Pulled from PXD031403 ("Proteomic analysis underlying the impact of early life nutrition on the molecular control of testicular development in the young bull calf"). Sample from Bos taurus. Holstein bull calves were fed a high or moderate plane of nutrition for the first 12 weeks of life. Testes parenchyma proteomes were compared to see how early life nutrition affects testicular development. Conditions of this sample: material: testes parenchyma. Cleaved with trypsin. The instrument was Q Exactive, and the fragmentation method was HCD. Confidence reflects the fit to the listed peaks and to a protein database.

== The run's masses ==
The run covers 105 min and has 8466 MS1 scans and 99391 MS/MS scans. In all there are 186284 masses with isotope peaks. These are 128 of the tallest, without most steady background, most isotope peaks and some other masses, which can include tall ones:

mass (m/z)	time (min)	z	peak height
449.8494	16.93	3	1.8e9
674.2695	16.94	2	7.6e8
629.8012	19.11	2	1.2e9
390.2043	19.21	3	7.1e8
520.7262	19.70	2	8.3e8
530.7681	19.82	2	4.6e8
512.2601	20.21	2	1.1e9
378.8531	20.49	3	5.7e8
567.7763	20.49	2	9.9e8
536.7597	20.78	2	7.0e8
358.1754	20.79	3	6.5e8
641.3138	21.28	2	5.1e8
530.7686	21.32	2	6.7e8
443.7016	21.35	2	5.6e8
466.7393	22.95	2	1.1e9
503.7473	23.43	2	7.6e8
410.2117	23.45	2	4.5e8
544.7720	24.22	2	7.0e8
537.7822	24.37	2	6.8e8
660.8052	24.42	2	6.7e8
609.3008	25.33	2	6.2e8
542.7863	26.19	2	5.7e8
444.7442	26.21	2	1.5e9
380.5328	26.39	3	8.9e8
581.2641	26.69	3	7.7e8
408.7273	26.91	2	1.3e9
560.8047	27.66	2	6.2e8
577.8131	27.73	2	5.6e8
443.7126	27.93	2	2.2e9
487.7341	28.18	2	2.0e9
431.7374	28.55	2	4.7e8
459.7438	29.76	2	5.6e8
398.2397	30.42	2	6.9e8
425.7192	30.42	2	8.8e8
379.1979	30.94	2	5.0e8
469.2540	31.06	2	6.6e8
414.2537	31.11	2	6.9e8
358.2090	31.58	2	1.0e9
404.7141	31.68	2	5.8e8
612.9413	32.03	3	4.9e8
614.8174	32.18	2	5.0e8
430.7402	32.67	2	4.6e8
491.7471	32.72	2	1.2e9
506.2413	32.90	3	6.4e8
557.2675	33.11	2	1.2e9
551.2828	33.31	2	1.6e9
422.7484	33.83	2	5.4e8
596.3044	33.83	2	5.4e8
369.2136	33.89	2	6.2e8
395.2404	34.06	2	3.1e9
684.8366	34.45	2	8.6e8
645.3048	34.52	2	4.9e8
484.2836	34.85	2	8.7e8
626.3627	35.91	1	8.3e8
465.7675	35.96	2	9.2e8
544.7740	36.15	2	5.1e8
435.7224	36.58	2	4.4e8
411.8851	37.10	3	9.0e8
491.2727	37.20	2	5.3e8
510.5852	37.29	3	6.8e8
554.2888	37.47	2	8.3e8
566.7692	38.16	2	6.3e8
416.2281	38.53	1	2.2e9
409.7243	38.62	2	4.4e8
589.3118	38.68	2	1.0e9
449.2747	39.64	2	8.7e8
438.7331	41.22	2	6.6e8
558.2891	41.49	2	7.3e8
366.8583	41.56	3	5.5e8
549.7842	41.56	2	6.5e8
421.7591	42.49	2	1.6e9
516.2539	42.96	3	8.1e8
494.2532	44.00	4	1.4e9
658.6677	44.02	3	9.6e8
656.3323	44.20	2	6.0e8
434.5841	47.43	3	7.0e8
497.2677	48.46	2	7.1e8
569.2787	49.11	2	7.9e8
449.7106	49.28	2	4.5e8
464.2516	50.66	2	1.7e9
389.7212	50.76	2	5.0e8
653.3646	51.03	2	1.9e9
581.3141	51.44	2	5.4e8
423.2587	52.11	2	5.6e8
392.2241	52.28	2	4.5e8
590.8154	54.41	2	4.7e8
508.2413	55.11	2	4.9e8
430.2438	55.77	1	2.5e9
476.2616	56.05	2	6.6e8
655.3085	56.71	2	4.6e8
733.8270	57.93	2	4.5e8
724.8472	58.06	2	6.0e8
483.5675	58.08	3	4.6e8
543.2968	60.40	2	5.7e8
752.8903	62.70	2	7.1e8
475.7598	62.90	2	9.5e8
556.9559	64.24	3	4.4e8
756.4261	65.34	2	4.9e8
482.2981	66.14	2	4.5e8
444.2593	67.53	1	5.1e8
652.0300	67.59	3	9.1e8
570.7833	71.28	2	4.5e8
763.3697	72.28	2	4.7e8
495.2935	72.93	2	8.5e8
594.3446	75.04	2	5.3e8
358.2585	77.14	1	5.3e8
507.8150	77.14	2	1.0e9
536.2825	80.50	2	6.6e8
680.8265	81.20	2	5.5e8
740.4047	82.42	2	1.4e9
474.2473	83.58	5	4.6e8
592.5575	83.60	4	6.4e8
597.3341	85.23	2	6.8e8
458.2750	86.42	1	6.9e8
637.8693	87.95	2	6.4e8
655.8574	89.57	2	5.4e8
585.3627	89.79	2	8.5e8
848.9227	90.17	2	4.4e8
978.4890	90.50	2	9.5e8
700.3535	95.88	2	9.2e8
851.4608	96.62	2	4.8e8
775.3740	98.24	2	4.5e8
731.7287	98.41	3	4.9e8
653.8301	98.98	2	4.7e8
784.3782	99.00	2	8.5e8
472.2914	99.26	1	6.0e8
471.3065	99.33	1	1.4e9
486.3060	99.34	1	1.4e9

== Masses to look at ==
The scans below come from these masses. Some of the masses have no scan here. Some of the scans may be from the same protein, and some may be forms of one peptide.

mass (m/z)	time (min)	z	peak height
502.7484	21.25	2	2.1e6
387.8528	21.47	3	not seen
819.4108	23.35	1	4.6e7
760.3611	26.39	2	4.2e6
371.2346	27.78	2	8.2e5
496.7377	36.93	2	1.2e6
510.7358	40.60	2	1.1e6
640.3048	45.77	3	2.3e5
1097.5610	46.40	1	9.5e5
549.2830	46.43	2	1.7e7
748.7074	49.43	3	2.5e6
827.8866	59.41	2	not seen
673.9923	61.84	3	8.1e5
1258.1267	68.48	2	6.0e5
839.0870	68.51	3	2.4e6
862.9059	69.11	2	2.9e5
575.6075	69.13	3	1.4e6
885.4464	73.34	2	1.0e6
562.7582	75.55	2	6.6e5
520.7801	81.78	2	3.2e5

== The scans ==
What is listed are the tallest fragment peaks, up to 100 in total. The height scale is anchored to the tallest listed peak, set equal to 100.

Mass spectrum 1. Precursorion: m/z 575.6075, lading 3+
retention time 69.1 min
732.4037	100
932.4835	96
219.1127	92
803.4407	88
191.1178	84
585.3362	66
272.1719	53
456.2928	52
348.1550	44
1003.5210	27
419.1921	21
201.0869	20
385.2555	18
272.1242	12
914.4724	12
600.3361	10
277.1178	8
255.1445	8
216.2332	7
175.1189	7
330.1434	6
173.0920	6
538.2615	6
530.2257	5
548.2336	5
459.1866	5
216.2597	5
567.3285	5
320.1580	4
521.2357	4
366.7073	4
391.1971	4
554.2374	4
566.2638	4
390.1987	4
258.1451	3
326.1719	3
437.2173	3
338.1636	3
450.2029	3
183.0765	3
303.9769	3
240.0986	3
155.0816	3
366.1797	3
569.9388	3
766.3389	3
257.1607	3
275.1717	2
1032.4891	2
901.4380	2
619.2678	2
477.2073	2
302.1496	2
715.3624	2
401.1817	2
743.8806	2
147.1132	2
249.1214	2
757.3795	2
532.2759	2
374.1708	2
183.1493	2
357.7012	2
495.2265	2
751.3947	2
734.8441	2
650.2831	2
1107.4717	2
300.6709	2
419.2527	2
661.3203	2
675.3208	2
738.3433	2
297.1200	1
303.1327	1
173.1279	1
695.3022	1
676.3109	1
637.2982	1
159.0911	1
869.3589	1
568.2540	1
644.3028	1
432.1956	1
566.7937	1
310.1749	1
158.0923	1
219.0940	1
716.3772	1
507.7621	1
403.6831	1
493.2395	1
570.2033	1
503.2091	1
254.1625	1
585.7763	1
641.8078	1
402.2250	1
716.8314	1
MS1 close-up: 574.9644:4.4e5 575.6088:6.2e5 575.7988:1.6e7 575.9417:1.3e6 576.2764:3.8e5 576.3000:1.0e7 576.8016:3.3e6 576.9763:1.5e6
Sequence: QQGELHMWDPIDQK
Probability: 90%
Fragment assignments: {"y(1)": 147.1132, "imm(W)": 159.0911, "b(2)-17": 240.0986, "y(2)-18": 257.1607, "y(2)-17": 258.1451, "y(2)": 275.1717, "b(3)-17": 297.1200, "y(5)(2+)": 300.6709, "b(6)-18(2+)": 338.1636, "y(3)": 390.1987, "b(7)-18(2+)": 403.6831, "b(5)-18": 538.2615, "b(9)-18(2+)": 554.2374, "p-17(3+)": 569.9388, "y(5)": 600.3361, "y(10)(2+)": 641.8078, "b(6)-18": 675.3208, "b(6)-17": 676.3109, "y(6)": 715.3624, "y(12)(2+)": 734.8441, "y(7)": 901.4380, "y(8)": 1032.4891, "b(9)-18": 1107.4717}

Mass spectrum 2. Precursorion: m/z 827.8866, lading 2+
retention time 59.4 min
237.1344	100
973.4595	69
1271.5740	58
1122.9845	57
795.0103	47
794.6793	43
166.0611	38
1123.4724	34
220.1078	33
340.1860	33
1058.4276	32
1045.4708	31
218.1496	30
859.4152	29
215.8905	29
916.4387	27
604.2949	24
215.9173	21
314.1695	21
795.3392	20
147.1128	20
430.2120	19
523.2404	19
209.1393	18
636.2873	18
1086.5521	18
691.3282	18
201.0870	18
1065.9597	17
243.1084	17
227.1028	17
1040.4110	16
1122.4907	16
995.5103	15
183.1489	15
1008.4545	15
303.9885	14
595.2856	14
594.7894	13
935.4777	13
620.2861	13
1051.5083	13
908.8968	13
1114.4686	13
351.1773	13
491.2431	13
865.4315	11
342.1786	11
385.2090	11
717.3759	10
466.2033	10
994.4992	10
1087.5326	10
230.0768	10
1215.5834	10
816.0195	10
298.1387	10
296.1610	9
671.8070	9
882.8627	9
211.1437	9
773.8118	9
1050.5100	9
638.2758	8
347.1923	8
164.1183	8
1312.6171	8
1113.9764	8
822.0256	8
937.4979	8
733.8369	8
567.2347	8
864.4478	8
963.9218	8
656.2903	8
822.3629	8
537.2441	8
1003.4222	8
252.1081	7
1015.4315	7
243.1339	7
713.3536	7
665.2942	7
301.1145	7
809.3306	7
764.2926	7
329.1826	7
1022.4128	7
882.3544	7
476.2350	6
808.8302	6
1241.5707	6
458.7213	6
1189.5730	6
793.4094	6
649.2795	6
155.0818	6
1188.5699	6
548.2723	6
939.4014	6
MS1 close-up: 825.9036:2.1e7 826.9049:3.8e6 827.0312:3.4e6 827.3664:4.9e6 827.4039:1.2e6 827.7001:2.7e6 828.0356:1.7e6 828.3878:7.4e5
Sequence: none found
Some peaks fit a peptide that may have been co-isolated: VHNDAQSFDYDHDAFLGAEEAK (3+), giving y(1) 147.1128, y(2) 218.1496, b(2) 237.1344, y(3) 347.1923, b(3) 351.1773, b(4) 466.2033, y(4) 476.2350, b(5) 537.2441, y(6) 604.2949, y(7) 717.3759, y(8) 864.4478, y(9) 935.4777, y(10) 1050.5100

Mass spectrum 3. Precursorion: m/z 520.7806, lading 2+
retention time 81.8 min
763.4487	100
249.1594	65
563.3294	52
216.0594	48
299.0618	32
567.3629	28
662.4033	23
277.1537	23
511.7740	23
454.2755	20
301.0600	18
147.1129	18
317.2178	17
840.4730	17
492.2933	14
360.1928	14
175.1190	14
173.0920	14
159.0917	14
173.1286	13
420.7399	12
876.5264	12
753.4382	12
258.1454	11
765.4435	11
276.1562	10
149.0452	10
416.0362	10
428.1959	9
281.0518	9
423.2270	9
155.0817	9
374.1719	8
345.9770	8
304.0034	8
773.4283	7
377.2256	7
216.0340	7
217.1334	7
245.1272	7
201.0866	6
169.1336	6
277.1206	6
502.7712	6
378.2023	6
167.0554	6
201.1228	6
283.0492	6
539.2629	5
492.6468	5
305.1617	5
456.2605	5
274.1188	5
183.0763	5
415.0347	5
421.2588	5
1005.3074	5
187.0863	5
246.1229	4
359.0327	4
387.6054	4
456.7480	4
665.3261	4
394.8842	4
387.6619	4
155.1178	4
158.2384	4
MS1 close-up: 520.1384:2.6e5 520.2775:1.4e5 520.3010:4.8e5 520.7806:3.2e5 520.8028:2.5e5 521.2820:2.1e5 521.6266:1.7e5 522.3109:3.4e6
Sequence: EASWLHGLK
Probability: 99%
Fragment assignments: {"y(1)": 147.1129, "imm(W)": 159.0917, "a(2)": 173.0920, "b(2)-18": 183.0763, "b(2)": 201.0866, "y(3)": 317.2178, "y(6)(2+)": 377.2256, "y(7)(2+)": 420.7399, "LHGL internal": 421.2588, "y(4)": 454.2755, "y(8)(2+)": 456.2605, "p-18(2+)": 511.7740, "y(5)": 567.3629, "y(6)": 753.4382, "y(7)": 840.4730}

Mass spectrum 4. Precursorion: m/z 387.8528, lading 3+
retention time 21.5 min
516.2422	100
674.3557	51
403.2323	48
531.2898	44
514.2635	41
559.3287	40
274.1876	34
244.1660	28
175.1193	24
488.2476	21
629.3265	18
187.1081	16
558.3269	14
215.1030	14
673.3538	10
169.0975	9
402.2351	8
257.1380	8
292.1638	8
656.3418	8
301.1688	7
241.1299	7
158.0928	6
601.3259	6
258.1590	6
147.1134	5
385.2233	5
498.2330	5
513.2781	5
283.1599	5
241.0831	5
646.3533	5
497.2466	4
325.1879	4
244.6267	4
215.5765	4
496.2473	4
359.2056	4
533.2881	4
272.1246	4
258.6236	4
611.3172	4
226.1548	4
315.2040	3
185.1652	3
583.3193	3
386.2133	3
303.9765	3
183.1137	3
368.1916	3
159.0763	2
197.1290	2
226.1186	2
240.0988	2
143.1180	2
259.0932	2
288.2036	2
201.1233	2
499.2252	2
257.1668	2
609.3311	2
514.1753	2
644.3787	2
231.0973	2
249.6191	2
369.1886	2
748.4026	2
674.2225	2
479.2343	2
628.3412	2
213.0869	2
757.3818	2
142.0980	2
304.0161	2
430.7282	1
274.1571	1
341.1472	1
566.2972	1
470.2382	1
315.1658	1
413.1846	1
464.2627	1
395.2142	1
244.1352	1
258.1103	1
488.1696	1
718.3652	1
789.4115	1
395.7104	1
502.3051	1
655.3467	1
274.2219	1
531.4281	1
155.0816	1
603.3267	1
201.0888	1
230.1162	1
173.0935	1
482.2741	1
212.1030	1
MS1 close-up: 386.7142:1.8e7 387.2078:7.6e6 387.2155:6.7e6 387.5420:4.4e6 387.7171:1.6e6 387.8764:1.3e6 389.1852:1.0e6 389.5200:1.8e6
Sequence: unassigned
Some peaks fit a peptide that may have been co-isolated: VDGVSAPK (2+), giving y(1) 147.1134, b(2) 215.1030, y(2) 244.1660, b(3) 272.1246, y(3) 315.2040, y(4) 402.2351, y(6) 558.3269, y(7) 673.3538

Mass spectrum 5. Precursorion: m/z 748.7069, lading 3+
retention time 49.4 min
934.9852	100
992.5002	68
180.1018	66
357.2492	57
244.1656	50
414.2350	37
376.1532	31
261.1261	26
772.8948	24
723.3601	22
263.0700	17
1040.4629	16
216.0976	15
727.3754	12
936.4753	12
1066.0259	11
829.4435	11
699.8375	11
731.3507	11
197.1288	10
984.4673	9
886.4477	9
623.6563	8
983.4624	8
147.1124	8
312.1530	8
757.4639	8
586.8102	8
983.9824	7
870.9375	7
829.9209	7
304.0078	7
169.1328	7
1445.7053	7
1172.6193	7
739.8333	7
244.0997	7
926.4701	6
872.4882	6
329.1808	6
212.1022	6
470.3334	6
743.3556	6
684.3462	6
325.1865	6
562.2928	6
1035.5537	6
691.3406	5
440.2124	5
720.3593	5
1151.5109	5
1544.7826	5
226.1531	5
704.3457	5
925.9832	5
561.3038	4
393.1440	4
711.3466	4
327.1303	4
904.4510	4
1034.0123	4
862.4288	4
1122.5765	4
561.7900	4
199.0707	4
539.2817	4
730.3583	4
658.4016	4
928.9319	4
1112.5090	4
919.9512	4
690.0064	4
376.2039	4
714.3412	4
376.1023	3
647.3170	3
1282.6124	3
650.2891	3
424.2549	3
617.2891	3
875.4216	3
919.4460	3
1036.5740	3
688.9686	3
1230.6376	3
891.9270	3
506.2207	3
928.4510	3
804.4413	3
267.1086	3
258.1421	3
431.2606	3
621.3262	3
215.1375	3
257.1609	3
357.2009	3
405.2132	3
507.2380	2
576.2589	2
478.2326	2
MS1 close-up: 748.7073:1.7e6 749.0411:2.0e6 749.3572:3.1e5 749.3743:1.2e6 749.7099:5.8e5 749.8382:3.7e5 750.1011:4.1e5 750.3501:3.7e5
Sequence: IM(+15.99)DPNIVGSEHYDVARGVQK
Probability: 99%
Fragment assignments: {"y(1)": 147.1124, "b(2)-64": 197.1288, "PN internal": 212.1022, "y(2)-18": 257.1609, "y(2)-17": 258.1421, "b(2)": 261.1261, "M(+15.99)D internal": 263.0700, "EH internal": 267.1086, "b(3)-64": 312.1530, "PNI internal": 325.1865, "DPN internal": 327.1303, "b(3)": 376.1532, "y(4)-17": 414.2350, "PNIV internal": 424.2549, "y(4)": 431.2606, "DPNI internal": 440.2124, "y(10)(2+)": 586.8102, "y(17)(3+)": 623.6563, "y(6)": 658.4016, "y(13)-18(2+)": 714.3412, "y(13)(2+)": 723.3601, "p-64(3+)": 727.3754, "y(7)": 757.4639, "y(14)(2+)": 772.8948, "y(15)(2+)": 829.4435, "y(8)": 872.4882, "y(16)(2+)": 886.4477, "y(17)-18(2+)": 925.9832, "y(17)-17(2+)": 926.4701, "y(17)(2+)": 934.9852, "y(18)-17(2+)": 983.9824, "y(18)(2+)": 992.5002, "y(19)-64(2+)": 1034.0123, "y(9)": 1035.5537, "y(19)(2+)": 1066.0259, "y(10)": 1172.6193, "y(13)": 1445.7053, "y(14)": 1544.7826}

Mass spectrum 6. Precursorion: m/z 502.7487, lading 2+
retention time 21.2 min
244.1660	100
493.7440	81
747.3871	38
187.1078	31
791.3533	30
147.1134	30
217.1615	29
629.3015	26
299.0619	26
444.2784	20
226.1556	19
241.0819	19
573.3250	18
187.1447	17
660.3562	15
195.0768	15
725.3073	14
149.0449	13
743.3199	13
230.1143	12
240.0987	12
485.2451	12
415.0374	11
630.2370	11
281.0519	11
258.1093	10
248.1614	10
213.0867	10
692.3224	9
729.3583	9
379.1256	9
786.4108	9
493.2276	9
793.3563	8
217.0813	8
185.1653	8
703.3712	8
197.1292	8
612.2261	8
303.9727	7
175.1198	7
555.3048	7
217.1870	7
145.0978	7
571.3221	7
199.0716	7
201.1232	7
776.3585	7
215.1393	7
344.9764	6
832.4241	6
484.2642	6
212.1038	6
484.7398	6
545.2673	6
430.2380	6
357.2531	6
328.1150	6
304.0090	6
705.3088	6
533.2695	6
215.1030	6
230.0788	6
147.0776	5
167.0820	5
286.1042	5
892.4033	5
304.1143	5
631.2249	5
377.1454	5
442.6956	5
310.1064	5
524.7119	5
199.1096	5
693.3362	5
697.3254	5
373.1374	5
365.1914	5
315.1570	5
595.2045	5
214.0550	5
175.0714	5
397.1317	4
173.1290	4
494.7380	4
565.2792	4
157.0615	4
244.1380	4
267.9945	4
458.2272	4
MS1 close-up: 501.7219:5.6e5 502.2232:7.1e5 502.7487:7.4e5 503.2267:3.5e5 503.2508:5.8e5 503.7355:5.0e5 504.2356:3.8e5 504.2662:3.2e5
Sequence: QESSESLPK
Probability: 99%
Fragment assignments: {"y(1)": 147.1134, "y(2)-18": 226.1556, "a(2)": 230.1143, "b(2)-18": 240.0987, "b(2)-17": 241.0819, "y(2)": 244.1660, "b(2)": 258.1093, "ESS-18 internal": 286.1042, "ESS internal": 304.1143, "b(3)-17": 328.1150, "y(3)": 357.2531, "y(7)-18(2+)": 365.1914, "y(4)": 444.2784, "p-18(2+)": 493.7440, "y(5)": 573.3250, "b(6)-18": 630.2370, "b(6)-17": 631.2249, "y(6)": 660.3562, "b(7)-18": 743.3199, "y(7)": 747.3871}

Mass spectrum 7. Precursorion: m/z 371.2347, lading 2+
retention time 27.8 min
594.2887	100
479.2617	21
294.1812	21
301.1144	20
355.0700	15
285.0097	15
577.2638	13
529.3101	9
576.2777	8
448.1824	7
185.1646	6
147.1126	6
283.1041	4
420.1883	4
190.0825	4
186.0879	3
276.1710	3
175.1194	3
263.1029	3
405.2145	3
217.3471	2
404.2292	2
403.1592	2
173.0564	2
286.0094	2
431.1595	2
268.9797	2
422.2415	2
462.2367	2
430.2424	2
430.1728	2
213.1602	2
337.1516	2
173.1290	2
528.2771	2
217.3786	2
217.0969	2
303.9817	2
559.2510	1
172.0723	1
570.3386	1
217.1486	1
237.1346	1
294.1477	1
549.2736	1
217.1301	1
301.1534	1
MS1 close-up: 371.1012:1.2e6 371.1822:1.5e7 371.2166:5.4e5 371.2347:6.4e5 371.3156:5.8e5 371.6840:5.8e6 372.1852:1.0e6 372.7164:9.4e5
Sequence: VIVGTPR
Probability: 80%
Fragment assignments: {"y(1)": 175.1194, "a(2)": 185.1646, "b(2)": 213.1602, "y(4)": 430.2424, "y(5)": 529.3101}

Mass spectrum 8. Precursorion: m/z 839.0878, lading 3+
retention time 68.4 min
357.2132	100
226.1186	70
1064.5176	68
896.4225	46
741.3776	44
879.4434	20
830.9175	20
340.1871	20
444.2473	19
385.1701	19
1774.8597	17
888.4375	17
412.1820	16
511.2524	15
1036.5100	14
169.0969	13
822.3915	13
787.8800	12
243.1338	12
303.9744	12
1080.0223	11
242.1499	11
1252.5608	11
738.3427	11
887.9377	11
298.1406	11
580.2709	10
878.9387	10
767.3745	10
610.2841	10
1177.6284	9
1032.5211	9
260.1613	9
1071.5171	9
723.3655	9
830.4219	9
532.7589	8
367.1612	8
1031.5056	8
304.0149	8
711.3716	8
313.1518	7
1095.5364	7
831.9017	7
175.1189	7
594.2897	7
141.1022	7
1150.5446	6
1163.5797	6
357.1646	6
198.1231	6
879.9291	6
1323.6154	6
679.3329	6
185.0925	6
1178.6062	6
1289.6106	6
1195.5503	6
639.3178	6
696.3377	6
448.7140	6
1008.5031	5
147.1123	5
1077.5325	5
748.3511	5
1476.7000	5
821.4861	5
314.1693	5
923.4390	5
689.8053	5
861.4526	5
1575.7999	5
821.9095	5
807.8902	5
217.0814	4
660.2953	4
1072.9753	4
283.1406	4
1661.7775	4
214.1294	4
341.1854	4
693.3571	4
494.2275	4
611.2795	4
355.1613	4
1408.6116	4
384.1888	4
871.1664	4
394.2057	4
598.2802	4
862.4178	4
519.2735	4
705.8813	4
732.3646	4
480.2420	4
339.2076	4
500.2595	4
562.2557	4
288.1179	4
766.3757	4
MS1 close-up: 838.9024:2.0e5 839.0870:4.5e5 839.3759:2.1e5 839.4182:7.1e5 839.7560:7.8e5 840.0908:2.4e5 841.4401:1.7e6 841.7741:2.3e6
Sequence: GRPQEAGAEPAPQGEVSLPAESPQL
Probability: 99%
Fragment assignments: {"PA-28 internal": 141.1022, "PA internal": 169.0969, "SP internal": 185.0925, "PQ-28 internal": 198.1231, "b(2)": 214.1294, "ES internal": 217.0814, "PQ internal": 226.1186, "y(2)-18": 242.1499, "y(2)-17": 243.1338, "y(2)": 260.1613, "PQG internal": 283.1406, "AES internal": 288.1179, "AEP internal": 298.1406, "SPQ internal": 313.1518, "y(3)-17": 340.1871, "PQE internal": 355.1613, "y(3)": 357.2132, "b(8)(2+)": 384.1888, "PAES internal": 385.1701, "PAPQ internal": 394.2057, "PQGE internal": 412.1820, "y(4)": 444.2473, "b(9)(2+)": 448.7140, "PQGEV internal": 511.2524, "b(11)(2+)": 532.7589, "PAPQGE internal": 580.2709, "PQGEVS internal": 598.2802, "PAESPQ internal": 610.2841, "b(6)": 639.3178, "b(7)": 696.3377, "y(7)-18": 723.3655, "b(15)(2+)": 738.3427, "y(7)": 741.3776, "b(8)": 767.3745, "b(16)(2+)": 787.8800, "b(17)-18(2+)": 822.3915, "b(18)-18(2+)": 878.9387, "b(18)-17(2+)": 879.4434, "b(18)(2+)": 887.9377, "b(18)(2+) M+1": 888.4375, "b(9)": 896.4225, "b(21)(2+)": 1036.5100, "b(11)": 1064.5176, "b(22)-17(2+)": 1071.5171, "b(22)(2+)": 1080.0223, "b(13)": 1289.6106, "b(17)": 1661.7775, "b(18)": 1774.8597}

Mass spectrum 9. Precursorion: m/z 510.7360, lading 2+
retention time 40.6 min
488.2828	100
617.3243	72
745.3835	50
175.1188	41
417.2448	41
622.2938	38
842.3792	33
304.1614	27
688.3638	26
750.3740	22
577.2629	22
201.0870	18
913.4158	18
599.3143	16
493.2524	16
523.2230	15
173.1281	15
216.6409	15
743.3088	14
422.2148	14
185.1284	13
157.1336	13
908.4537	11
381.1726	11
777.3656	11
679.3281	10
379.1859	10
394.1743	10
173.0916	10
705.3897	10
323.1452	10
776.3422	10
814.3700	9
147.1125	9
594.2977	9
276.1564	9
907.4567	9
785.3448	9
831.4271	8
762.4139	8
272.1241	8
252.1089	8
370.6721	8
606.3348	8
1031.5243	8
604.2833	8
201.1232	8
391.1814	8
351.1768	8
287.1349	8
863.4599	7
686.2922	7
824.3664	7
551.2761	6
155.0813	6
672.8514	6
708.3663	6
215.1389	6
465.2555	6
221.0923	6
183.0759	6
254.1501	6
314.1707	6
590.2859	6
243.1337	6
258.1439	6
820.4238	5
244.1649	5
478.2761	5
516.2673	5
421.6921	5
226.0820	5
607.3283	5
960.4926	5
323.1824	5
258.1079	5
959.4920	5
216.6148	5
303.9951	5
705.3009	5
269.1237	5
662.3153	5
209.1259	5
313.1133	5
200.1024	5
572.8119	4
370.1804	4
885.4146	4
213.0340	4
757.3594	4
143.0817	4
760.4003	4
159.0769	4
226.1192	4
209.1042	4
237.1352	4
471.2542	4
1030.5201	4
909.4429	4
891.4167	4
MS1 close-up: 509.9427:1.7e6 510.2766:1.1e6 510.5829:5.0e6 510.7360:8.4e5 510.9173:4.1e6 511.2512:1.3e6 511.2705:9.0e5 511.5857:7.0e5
Sequence: ENSIWDEK
Probability: 90%
Fragment assignments: {"y(1)": 147.1125, "b(2)-18": 226.0820, "y(2)-18": 258.1439, "y(2)": 276.1564, "b(3)-18": 313.1133, "y(3)": 391.1814, "y(4)": 577.2629, "y(6)": 777.3656, "y(7)": 891.4167}
Apparently also in the isolation window: VGGHAAEYGAEALER (3+), giving y(1) 175.1188, y(2) 304.1614, b(4) 351.1768, y(3) 417.2448, b(5) 422.2148, y(4) 488.2828, b(6) 493.2524, y(5) 617.3243, b(7) 622.2938, y(6) 688.3638, y(7) 745.3835, b(9) 842.3792, b(10) 913.4158

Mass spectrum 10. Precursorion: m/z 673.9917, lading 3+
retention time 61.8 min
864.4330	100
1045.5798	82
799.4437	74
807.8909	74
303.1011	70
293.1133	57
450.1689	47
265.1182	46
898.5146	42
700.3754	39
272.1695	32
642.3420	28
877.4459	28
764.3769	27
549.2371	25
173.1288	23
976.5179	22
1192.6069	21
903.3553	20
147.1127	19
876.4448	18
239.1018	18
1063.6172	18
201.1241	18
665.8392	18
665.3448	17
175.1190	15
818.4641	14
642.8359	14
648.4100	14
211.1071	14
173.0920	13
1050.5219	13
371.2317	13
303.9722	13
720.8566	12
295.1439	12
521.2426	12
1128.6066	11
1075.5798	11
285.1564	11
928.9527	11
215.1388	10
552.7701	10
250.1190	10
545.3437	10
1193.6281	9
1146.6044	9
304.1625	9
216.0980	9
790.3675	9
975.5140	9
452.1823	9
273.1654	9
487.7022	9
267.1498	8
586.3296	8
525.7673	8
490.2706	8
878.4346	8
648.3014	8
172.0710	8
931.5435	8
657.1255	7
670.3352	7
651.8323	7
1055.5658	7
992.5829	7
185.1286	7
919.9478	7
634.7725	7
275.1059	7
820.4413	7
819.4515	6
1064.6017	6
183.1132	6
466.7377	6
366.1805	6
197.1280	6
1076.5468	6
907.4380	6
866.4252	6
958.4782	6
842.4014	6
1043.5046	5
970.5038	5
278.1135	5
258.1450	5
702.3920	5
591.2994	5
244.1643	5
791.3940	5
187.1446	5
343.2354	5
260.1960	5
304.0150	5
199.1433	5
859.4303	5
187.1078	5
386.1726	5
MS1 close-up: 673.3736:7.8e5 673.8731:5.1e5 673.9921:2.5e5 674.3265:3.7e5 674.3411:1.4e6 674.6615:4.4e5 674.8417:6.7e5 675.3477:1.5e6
Sequence: YEISSTSASDRYDSLLGR
Probability: 99%
Fragment assignments: {"y(1)": 175.1190, "a(2)": 265.1182, "b(2)-18": 275.1059, "b(2)": 293.1133, "SLLG internal": 371.2317, "y(8)(2+)": 490.2706, "y(5)": 545.3437, "y(10)(2+)": 591.2994, "y(12)(2+)": 670.3352, "y(13)(2+)": 720.8566, "y(14)(2+)": 764.3769, "y(15)(2+)": 807.8909, "y(16)(2+)": 864.4330, "y(17)-18(2+)": 919.9478, "y(17)(2+)": 928.9527, "y(9)-18": 1076.5468}

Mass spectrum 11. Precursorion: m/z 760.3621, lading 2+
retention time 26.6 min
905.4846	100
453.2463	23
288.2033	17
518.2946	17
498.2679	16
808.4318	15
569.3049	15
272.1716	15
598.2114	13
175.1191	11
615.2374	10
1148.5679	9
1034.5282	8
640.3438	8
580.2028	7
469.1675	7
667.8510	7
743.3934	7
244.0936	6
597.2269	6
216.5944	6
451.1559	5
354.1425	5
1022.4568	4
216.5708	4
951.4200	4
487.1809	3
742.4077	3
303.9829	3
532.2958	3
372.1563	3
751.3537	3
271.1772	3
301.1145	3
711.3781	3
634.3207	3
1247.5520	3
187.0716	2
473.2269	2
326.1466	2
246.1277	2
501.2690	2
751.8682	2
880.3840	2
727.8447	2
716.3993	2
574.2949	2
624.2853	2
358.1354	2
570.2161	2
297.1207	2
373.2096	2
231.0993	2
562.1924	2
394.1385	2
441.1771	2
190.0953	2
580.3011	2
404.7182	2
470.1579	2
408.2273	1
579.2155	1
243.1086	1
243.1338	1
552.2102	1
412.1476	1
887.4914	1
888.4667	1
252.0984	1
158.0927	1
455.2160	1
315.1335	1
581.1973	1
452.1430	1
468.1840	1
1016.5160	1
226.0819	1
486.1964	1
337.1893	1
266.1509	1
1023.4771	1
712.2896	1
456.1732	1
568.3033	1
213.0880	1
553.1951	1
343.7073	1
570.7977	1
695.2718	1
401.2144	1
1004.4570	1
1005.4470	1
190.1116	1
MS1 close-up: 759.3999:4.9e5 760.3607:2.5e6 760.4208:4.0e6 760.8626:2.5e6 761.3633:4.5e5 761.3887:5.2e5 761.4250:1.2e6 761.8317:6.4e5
Sequence: GAGGENEPPAAAPEPR
Probability: 99%
Fragment assignments: {"a(3)": 158.0927, "y(1)": 175.1191, "GE internal": 187.0716, "EN-18 internal": 226.0819, "b(4)": 243.1086, "EN internal": 244.0936, "PPA internal": 266.1509, "y(2)": 272.1716, "GEN internal": 301.1145, "PPAA internal": 337.1893, "b(5)-18": 354.1425, "GGEN internal": 358.1354, "y(3)": 401.2144, "y(8)(2+)": 404.7182, "PPAAA internal": 408.2273, "y(9)(2+)": 453.2463, "b(6)-18": 468.1840, "b(6)-17": 469.1675, "b(6)": 486.1964, "y(4)": 498.2679, "y(5)": 569.3049, "b(7)-18": 597.2269, "b(7)-17": 598.2114, "b(7)": 615.2374, "y(6)": 640.3438, "y(7)": 711.3781, "b(8)": 712.2896, "p-18(2+)": 751.3537, "y(8)": 808.4318, "b(10)": 880.3840, "y(9)-17": 888.4667, "y(9)": 905.4846, "b(11)": 951.4200, "y(10)-18": 1016.5160, "b(12)": 1022.4568, "y(10)": 1034.5282, "y(11)": 1148.5679}

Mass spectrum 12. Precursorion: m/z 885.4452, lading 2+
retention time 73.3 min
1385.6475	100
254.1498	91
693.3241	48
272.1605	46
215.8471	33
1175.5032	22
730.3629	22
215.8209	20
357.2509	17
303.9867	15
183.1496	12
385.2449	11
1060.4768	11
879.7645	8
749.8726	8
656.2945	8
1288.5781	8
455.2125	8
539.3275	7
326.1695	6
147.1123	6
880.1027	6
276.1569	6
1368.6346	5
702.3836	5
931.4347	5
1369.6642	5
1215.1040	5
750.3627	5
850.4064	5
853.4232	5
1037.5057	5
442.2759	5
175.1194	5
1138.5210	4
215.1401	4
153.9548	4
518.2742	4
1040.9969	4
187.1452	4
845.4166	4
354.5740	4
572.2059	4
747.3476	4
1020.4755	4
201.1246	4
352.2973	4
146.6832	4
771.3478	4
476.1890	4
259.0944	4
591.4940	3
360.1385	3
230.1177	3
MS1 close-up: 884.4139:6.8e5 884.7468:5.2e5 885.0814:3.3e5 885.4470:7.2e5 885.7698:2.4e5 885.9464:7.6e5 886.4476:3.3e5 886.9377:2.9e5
Sequence: ASLLPIDESNPDLEEK
Probability: 99%
Fragment assignments: {"y(1)": 147.1123, "SL internal": 201.1246, "b(3)-18": 254.1498, "EE internal": 259.0944, "b(3)": 272.1605, "y(2)": 276.1569, "PID internal": 326.1695, "a(4)": 357.2509, "b(4)": 385.2449, "PIDE internal": 455.2125, "y(4)": 518.2742, "y(12)(2+)": 693.3241, "y(6)": 730.3629, "y(13)(2+)": 749.8726, "y(8)": 931.4347, "y(9)": 1060.4768, "y(10)": 1175.5032, "y(11)": 1288.5781, "y(12)-17": 1368.6346, "y(12)": 1385.6475}

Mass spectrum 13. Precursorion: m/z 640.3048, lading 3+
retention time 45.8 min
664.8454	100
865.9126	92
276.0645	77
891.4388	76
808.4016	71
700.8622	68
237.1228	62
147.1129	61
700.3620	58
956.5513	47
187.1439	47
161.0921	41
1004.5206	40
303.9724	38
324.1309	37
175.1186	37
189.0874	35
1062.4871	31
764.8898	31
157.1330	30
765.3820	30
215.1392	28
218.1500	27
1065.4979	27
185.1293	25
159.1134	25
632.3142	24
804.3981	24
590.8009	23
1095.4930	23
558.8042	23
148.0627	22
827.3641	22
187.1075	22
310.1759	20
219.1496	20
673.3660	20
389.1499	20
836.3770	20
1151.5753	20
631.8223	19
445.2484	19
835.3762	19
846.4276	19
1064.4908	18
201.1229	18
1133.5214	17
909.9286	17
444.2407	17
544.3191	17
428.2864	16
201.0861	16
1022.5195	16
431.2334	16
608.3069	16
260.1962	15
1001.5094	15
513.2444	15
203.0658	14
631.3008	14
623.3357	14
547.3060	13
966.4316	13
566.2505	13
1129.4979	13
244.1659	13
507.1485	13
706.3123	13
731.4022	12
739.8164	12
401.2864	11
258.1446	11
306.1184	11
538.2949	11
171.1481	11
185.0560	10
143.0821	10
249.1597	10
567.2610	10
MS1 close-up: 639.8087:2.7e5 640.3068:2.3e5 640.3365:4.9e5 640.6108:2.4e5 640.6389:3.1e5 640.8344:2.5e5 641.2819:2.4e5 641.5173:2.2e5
Sequence: TSDSEAPDVESREDLIR
Probability: 99%
Fragment assignments: {"a(2)": 161.0921, "y(1)": 175.1186, "b(2)": 189.0874, "y(3)": 401.2864, "y(9)(2+)": 558.8042, "y(11)(2+)": 664.8454, "y(12)(2+)": 700.3620, "y(12)(2+) M+1": 700.8622, "y(13)(2+)": 764.8898, "y(14)(2+)": 808.4016, "y(15)(2+)": 865.9126}

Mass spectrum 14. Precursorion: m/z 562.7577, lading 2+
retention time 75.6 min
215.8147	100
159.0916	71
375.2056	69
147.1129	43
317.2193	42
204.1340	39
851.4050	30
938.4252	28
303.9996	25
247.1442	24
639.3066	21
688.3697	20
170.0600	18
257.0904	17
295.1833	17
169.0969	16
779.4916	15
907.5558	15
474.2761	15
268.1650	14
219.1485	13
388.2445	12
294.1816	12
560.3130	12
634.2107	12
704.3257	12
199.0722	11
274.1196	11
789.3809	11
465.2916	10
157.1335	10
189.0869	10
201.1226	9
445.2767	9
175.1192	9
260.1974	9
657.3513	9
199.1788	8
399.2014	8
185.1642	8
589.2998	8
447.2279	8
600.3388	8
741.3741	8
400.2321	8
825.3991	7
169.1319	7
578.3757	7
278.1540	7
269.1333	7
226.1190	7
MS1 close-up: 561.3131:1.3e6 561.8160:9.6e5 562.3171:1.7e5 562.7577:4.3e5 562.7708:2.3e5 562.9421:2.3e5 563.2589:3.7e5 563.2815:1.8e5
Sequence: WSFDDVPMK
Probability: 99%
Fragment assignments: {"y(1)": 147.1129, "imm(W)": 159.0916, "b(2)": 274.1196, "y(2)": 278.1540, "y(3)": 375.2056, "y(4)": 474.2761, "y(5)": 589.2998, "y(6)": 704.3257, "y(7)": 851.4050, "y(8)": 938.4252}

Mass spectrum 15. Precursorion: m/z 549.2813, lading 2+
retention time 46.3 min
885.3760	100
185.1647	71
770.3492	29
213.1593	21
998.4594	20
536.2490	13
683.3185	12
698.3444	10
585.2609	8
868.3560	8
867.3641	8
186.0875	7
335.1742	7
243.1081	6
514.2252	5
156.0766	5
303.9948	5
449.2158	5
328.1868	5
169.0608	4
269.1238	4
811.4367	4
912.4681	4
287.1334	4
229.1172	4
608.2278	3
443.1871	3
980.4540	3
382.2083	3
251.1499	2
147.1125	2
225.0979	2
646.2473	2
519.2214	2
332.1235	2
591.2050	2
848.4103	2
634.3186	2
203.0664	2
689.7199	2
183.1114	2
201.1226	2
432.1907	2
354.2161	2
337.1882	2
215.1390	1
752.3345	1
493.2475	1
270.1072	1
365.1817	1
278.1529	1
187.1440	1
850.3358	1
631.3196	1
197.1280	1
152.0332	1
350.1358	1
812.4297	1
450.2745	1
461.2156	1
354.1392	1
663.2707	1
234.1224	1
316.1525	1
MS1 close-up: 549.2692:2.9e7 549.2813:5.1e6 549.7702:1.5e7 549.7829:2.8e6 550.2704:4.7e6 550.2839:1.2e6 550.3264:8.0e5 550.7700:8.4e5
Sequence: GQTLLAAAESH
Probability: 99%
Fragment assignments: {"y(1)": 156.0766, "b(2)-17": 169.0608, "b(2)": 186.0875, "y(2)-18": 225.0979, "y(2)": 243.1081, "b(3)-18": 269.1238, "b(3)-17": 270.1072, "b(3)": 287.1334, "y(3)-18": 354.1392, "b(4)-18": 382.2083, "y(4)": 443.1871, "y(5)": 514.2252, "y(6)": 585.2609, "y(7)": 698.3444, "y(8)": 811.4367, "y(9)": 912.4681}
Apparently also in the isolation window: VLDSFSNGMK (2+), giving y(1) 147.1125, b(2) 213.1593, y(2) 278.1529, b(3) 328.1868, y(3) 335.1742, y(4) 449.2158, y(5) 536.2490, y(6) 683.3185, y(7) 770.3492, y(8) 885.3760, y(9) 998.4594

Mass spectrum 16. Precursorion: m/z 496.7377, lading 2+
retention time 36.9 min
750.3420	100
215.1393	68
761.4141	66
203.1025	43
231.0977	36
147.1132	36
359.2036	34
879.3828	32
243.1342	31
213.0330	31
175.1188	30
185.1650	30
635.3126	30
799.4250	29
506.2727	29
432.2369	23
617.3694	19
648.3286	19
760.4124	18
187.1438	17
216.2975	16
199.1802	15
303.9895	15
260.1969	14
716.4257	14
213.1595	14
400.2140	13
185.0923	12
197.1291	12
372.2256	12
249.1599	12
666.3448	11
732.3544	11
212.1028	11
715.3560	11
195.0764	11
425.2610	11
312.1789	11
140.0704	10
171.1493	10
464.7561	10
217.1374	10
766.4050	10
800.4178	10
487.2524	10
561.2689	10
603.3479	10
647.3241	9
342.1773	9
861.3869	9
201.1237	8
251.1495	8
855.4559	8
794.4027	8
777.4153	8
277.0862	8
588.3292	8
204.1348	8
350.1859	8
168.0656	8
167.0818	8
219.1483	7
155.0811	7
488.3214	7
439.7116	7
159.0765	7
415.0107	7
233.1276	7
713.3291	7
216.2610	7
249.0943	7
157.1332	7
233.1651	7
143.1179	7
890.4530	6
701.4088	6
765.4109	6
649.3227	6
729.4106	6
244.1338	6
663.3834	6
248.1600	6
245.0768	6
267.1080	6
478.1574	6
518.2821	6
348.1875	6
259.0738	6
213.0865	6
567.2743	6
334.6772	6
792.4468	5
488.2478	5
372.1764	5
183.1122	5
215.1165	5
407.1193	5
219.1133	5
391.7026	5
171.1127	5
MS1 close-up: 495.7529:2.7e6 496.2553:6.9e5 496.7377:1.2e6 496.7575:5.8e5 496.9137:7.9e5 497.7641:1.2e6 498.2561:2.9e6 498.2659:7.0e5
Sequence: LEDEFPSR
Probability: 99%
Fragment assignments: {"y(1)": 175.1188, "a(2)": 215.1393, "b(2)": 243.1342, "y(3)-17": 342.1773, "y(3)": 359.2036, "y(4)": 506.2727, "y(5)": 635.3126, "y(6)": 750.3420, "y(7)": 879.3828}

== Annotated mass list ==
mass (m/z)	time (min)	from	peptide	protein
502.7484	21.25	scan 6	QESSESLPK	ATF7IP
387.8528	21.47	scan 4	unknown	-
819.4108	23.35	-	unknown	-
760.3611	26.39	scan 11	GAGGENEPPAAAPEPR	NHERF1
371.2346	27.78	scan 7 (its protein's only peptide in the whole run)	VIVGTPR (uncertain)	RAB34, if the peptide is right (rests on one peptide)
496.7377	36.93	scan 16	LEDEFPSR	SELENOW
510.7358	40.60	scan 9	ENSIWDEK	PLCG2
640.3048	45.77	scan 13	TSDSEAPDVESREDLIR	PPP1R21
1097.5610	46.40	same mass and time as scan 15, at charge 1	GQTLLAAAESH	LRG1
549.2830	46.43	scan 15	GQTLLAAAESH	LRG1
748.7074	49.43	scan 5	IM(+15.99)DPNIVGSEHYDVARGVQK	ATP5F1B
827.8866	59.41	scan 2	unknown	-
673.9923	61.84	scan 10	YEISSTSASDRYDSLLGR	PPP1R12A
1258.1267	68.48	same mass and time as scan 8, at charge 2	GRPQEAGAEPAPQGEVSLPAESPQL	KNG2 (or a close relative)
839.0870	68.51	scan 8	GRPQEAGAEPAPQGEVSLPAESPQL	KNG2 (or a close relative)
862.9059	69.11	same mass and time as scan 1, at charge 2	QQGELHMWDPIDQK	PLCG2
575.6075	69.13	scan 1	QQGELHMWDPIDQK	PLCG2
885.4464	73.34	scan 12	ASLLPIDESNPDLEEK	ATF7IP
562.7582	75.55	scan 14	WSFDDVPMK	BCCIP
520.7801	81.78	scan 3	EASWLHGLK	LRG1

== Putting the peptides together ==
- Scans 1 and 9: 2 peptides of 1-phosphatidylinositol 4,5-bisphosphate phosphodiesterase gamma (PLCG2, A0AAA9S613). These scans cover residues 353-360 and 532-545 of its 1320 residues.
- Scans 3 and 15: 2 peptides of Leucine rich alpha-2-glycoprotein 1 (LRG1, A0AAA9TBW3). These scans cover residues 168-176 and 349-359 of its 359 residues.
- Scans 6 and 12: 2 peptides of Activating transcription factor 7 interacting protein (ATF7IP, A0A3Q1M7L9). These scans cover residues 429-444 and 455-463 of its 1252 residues.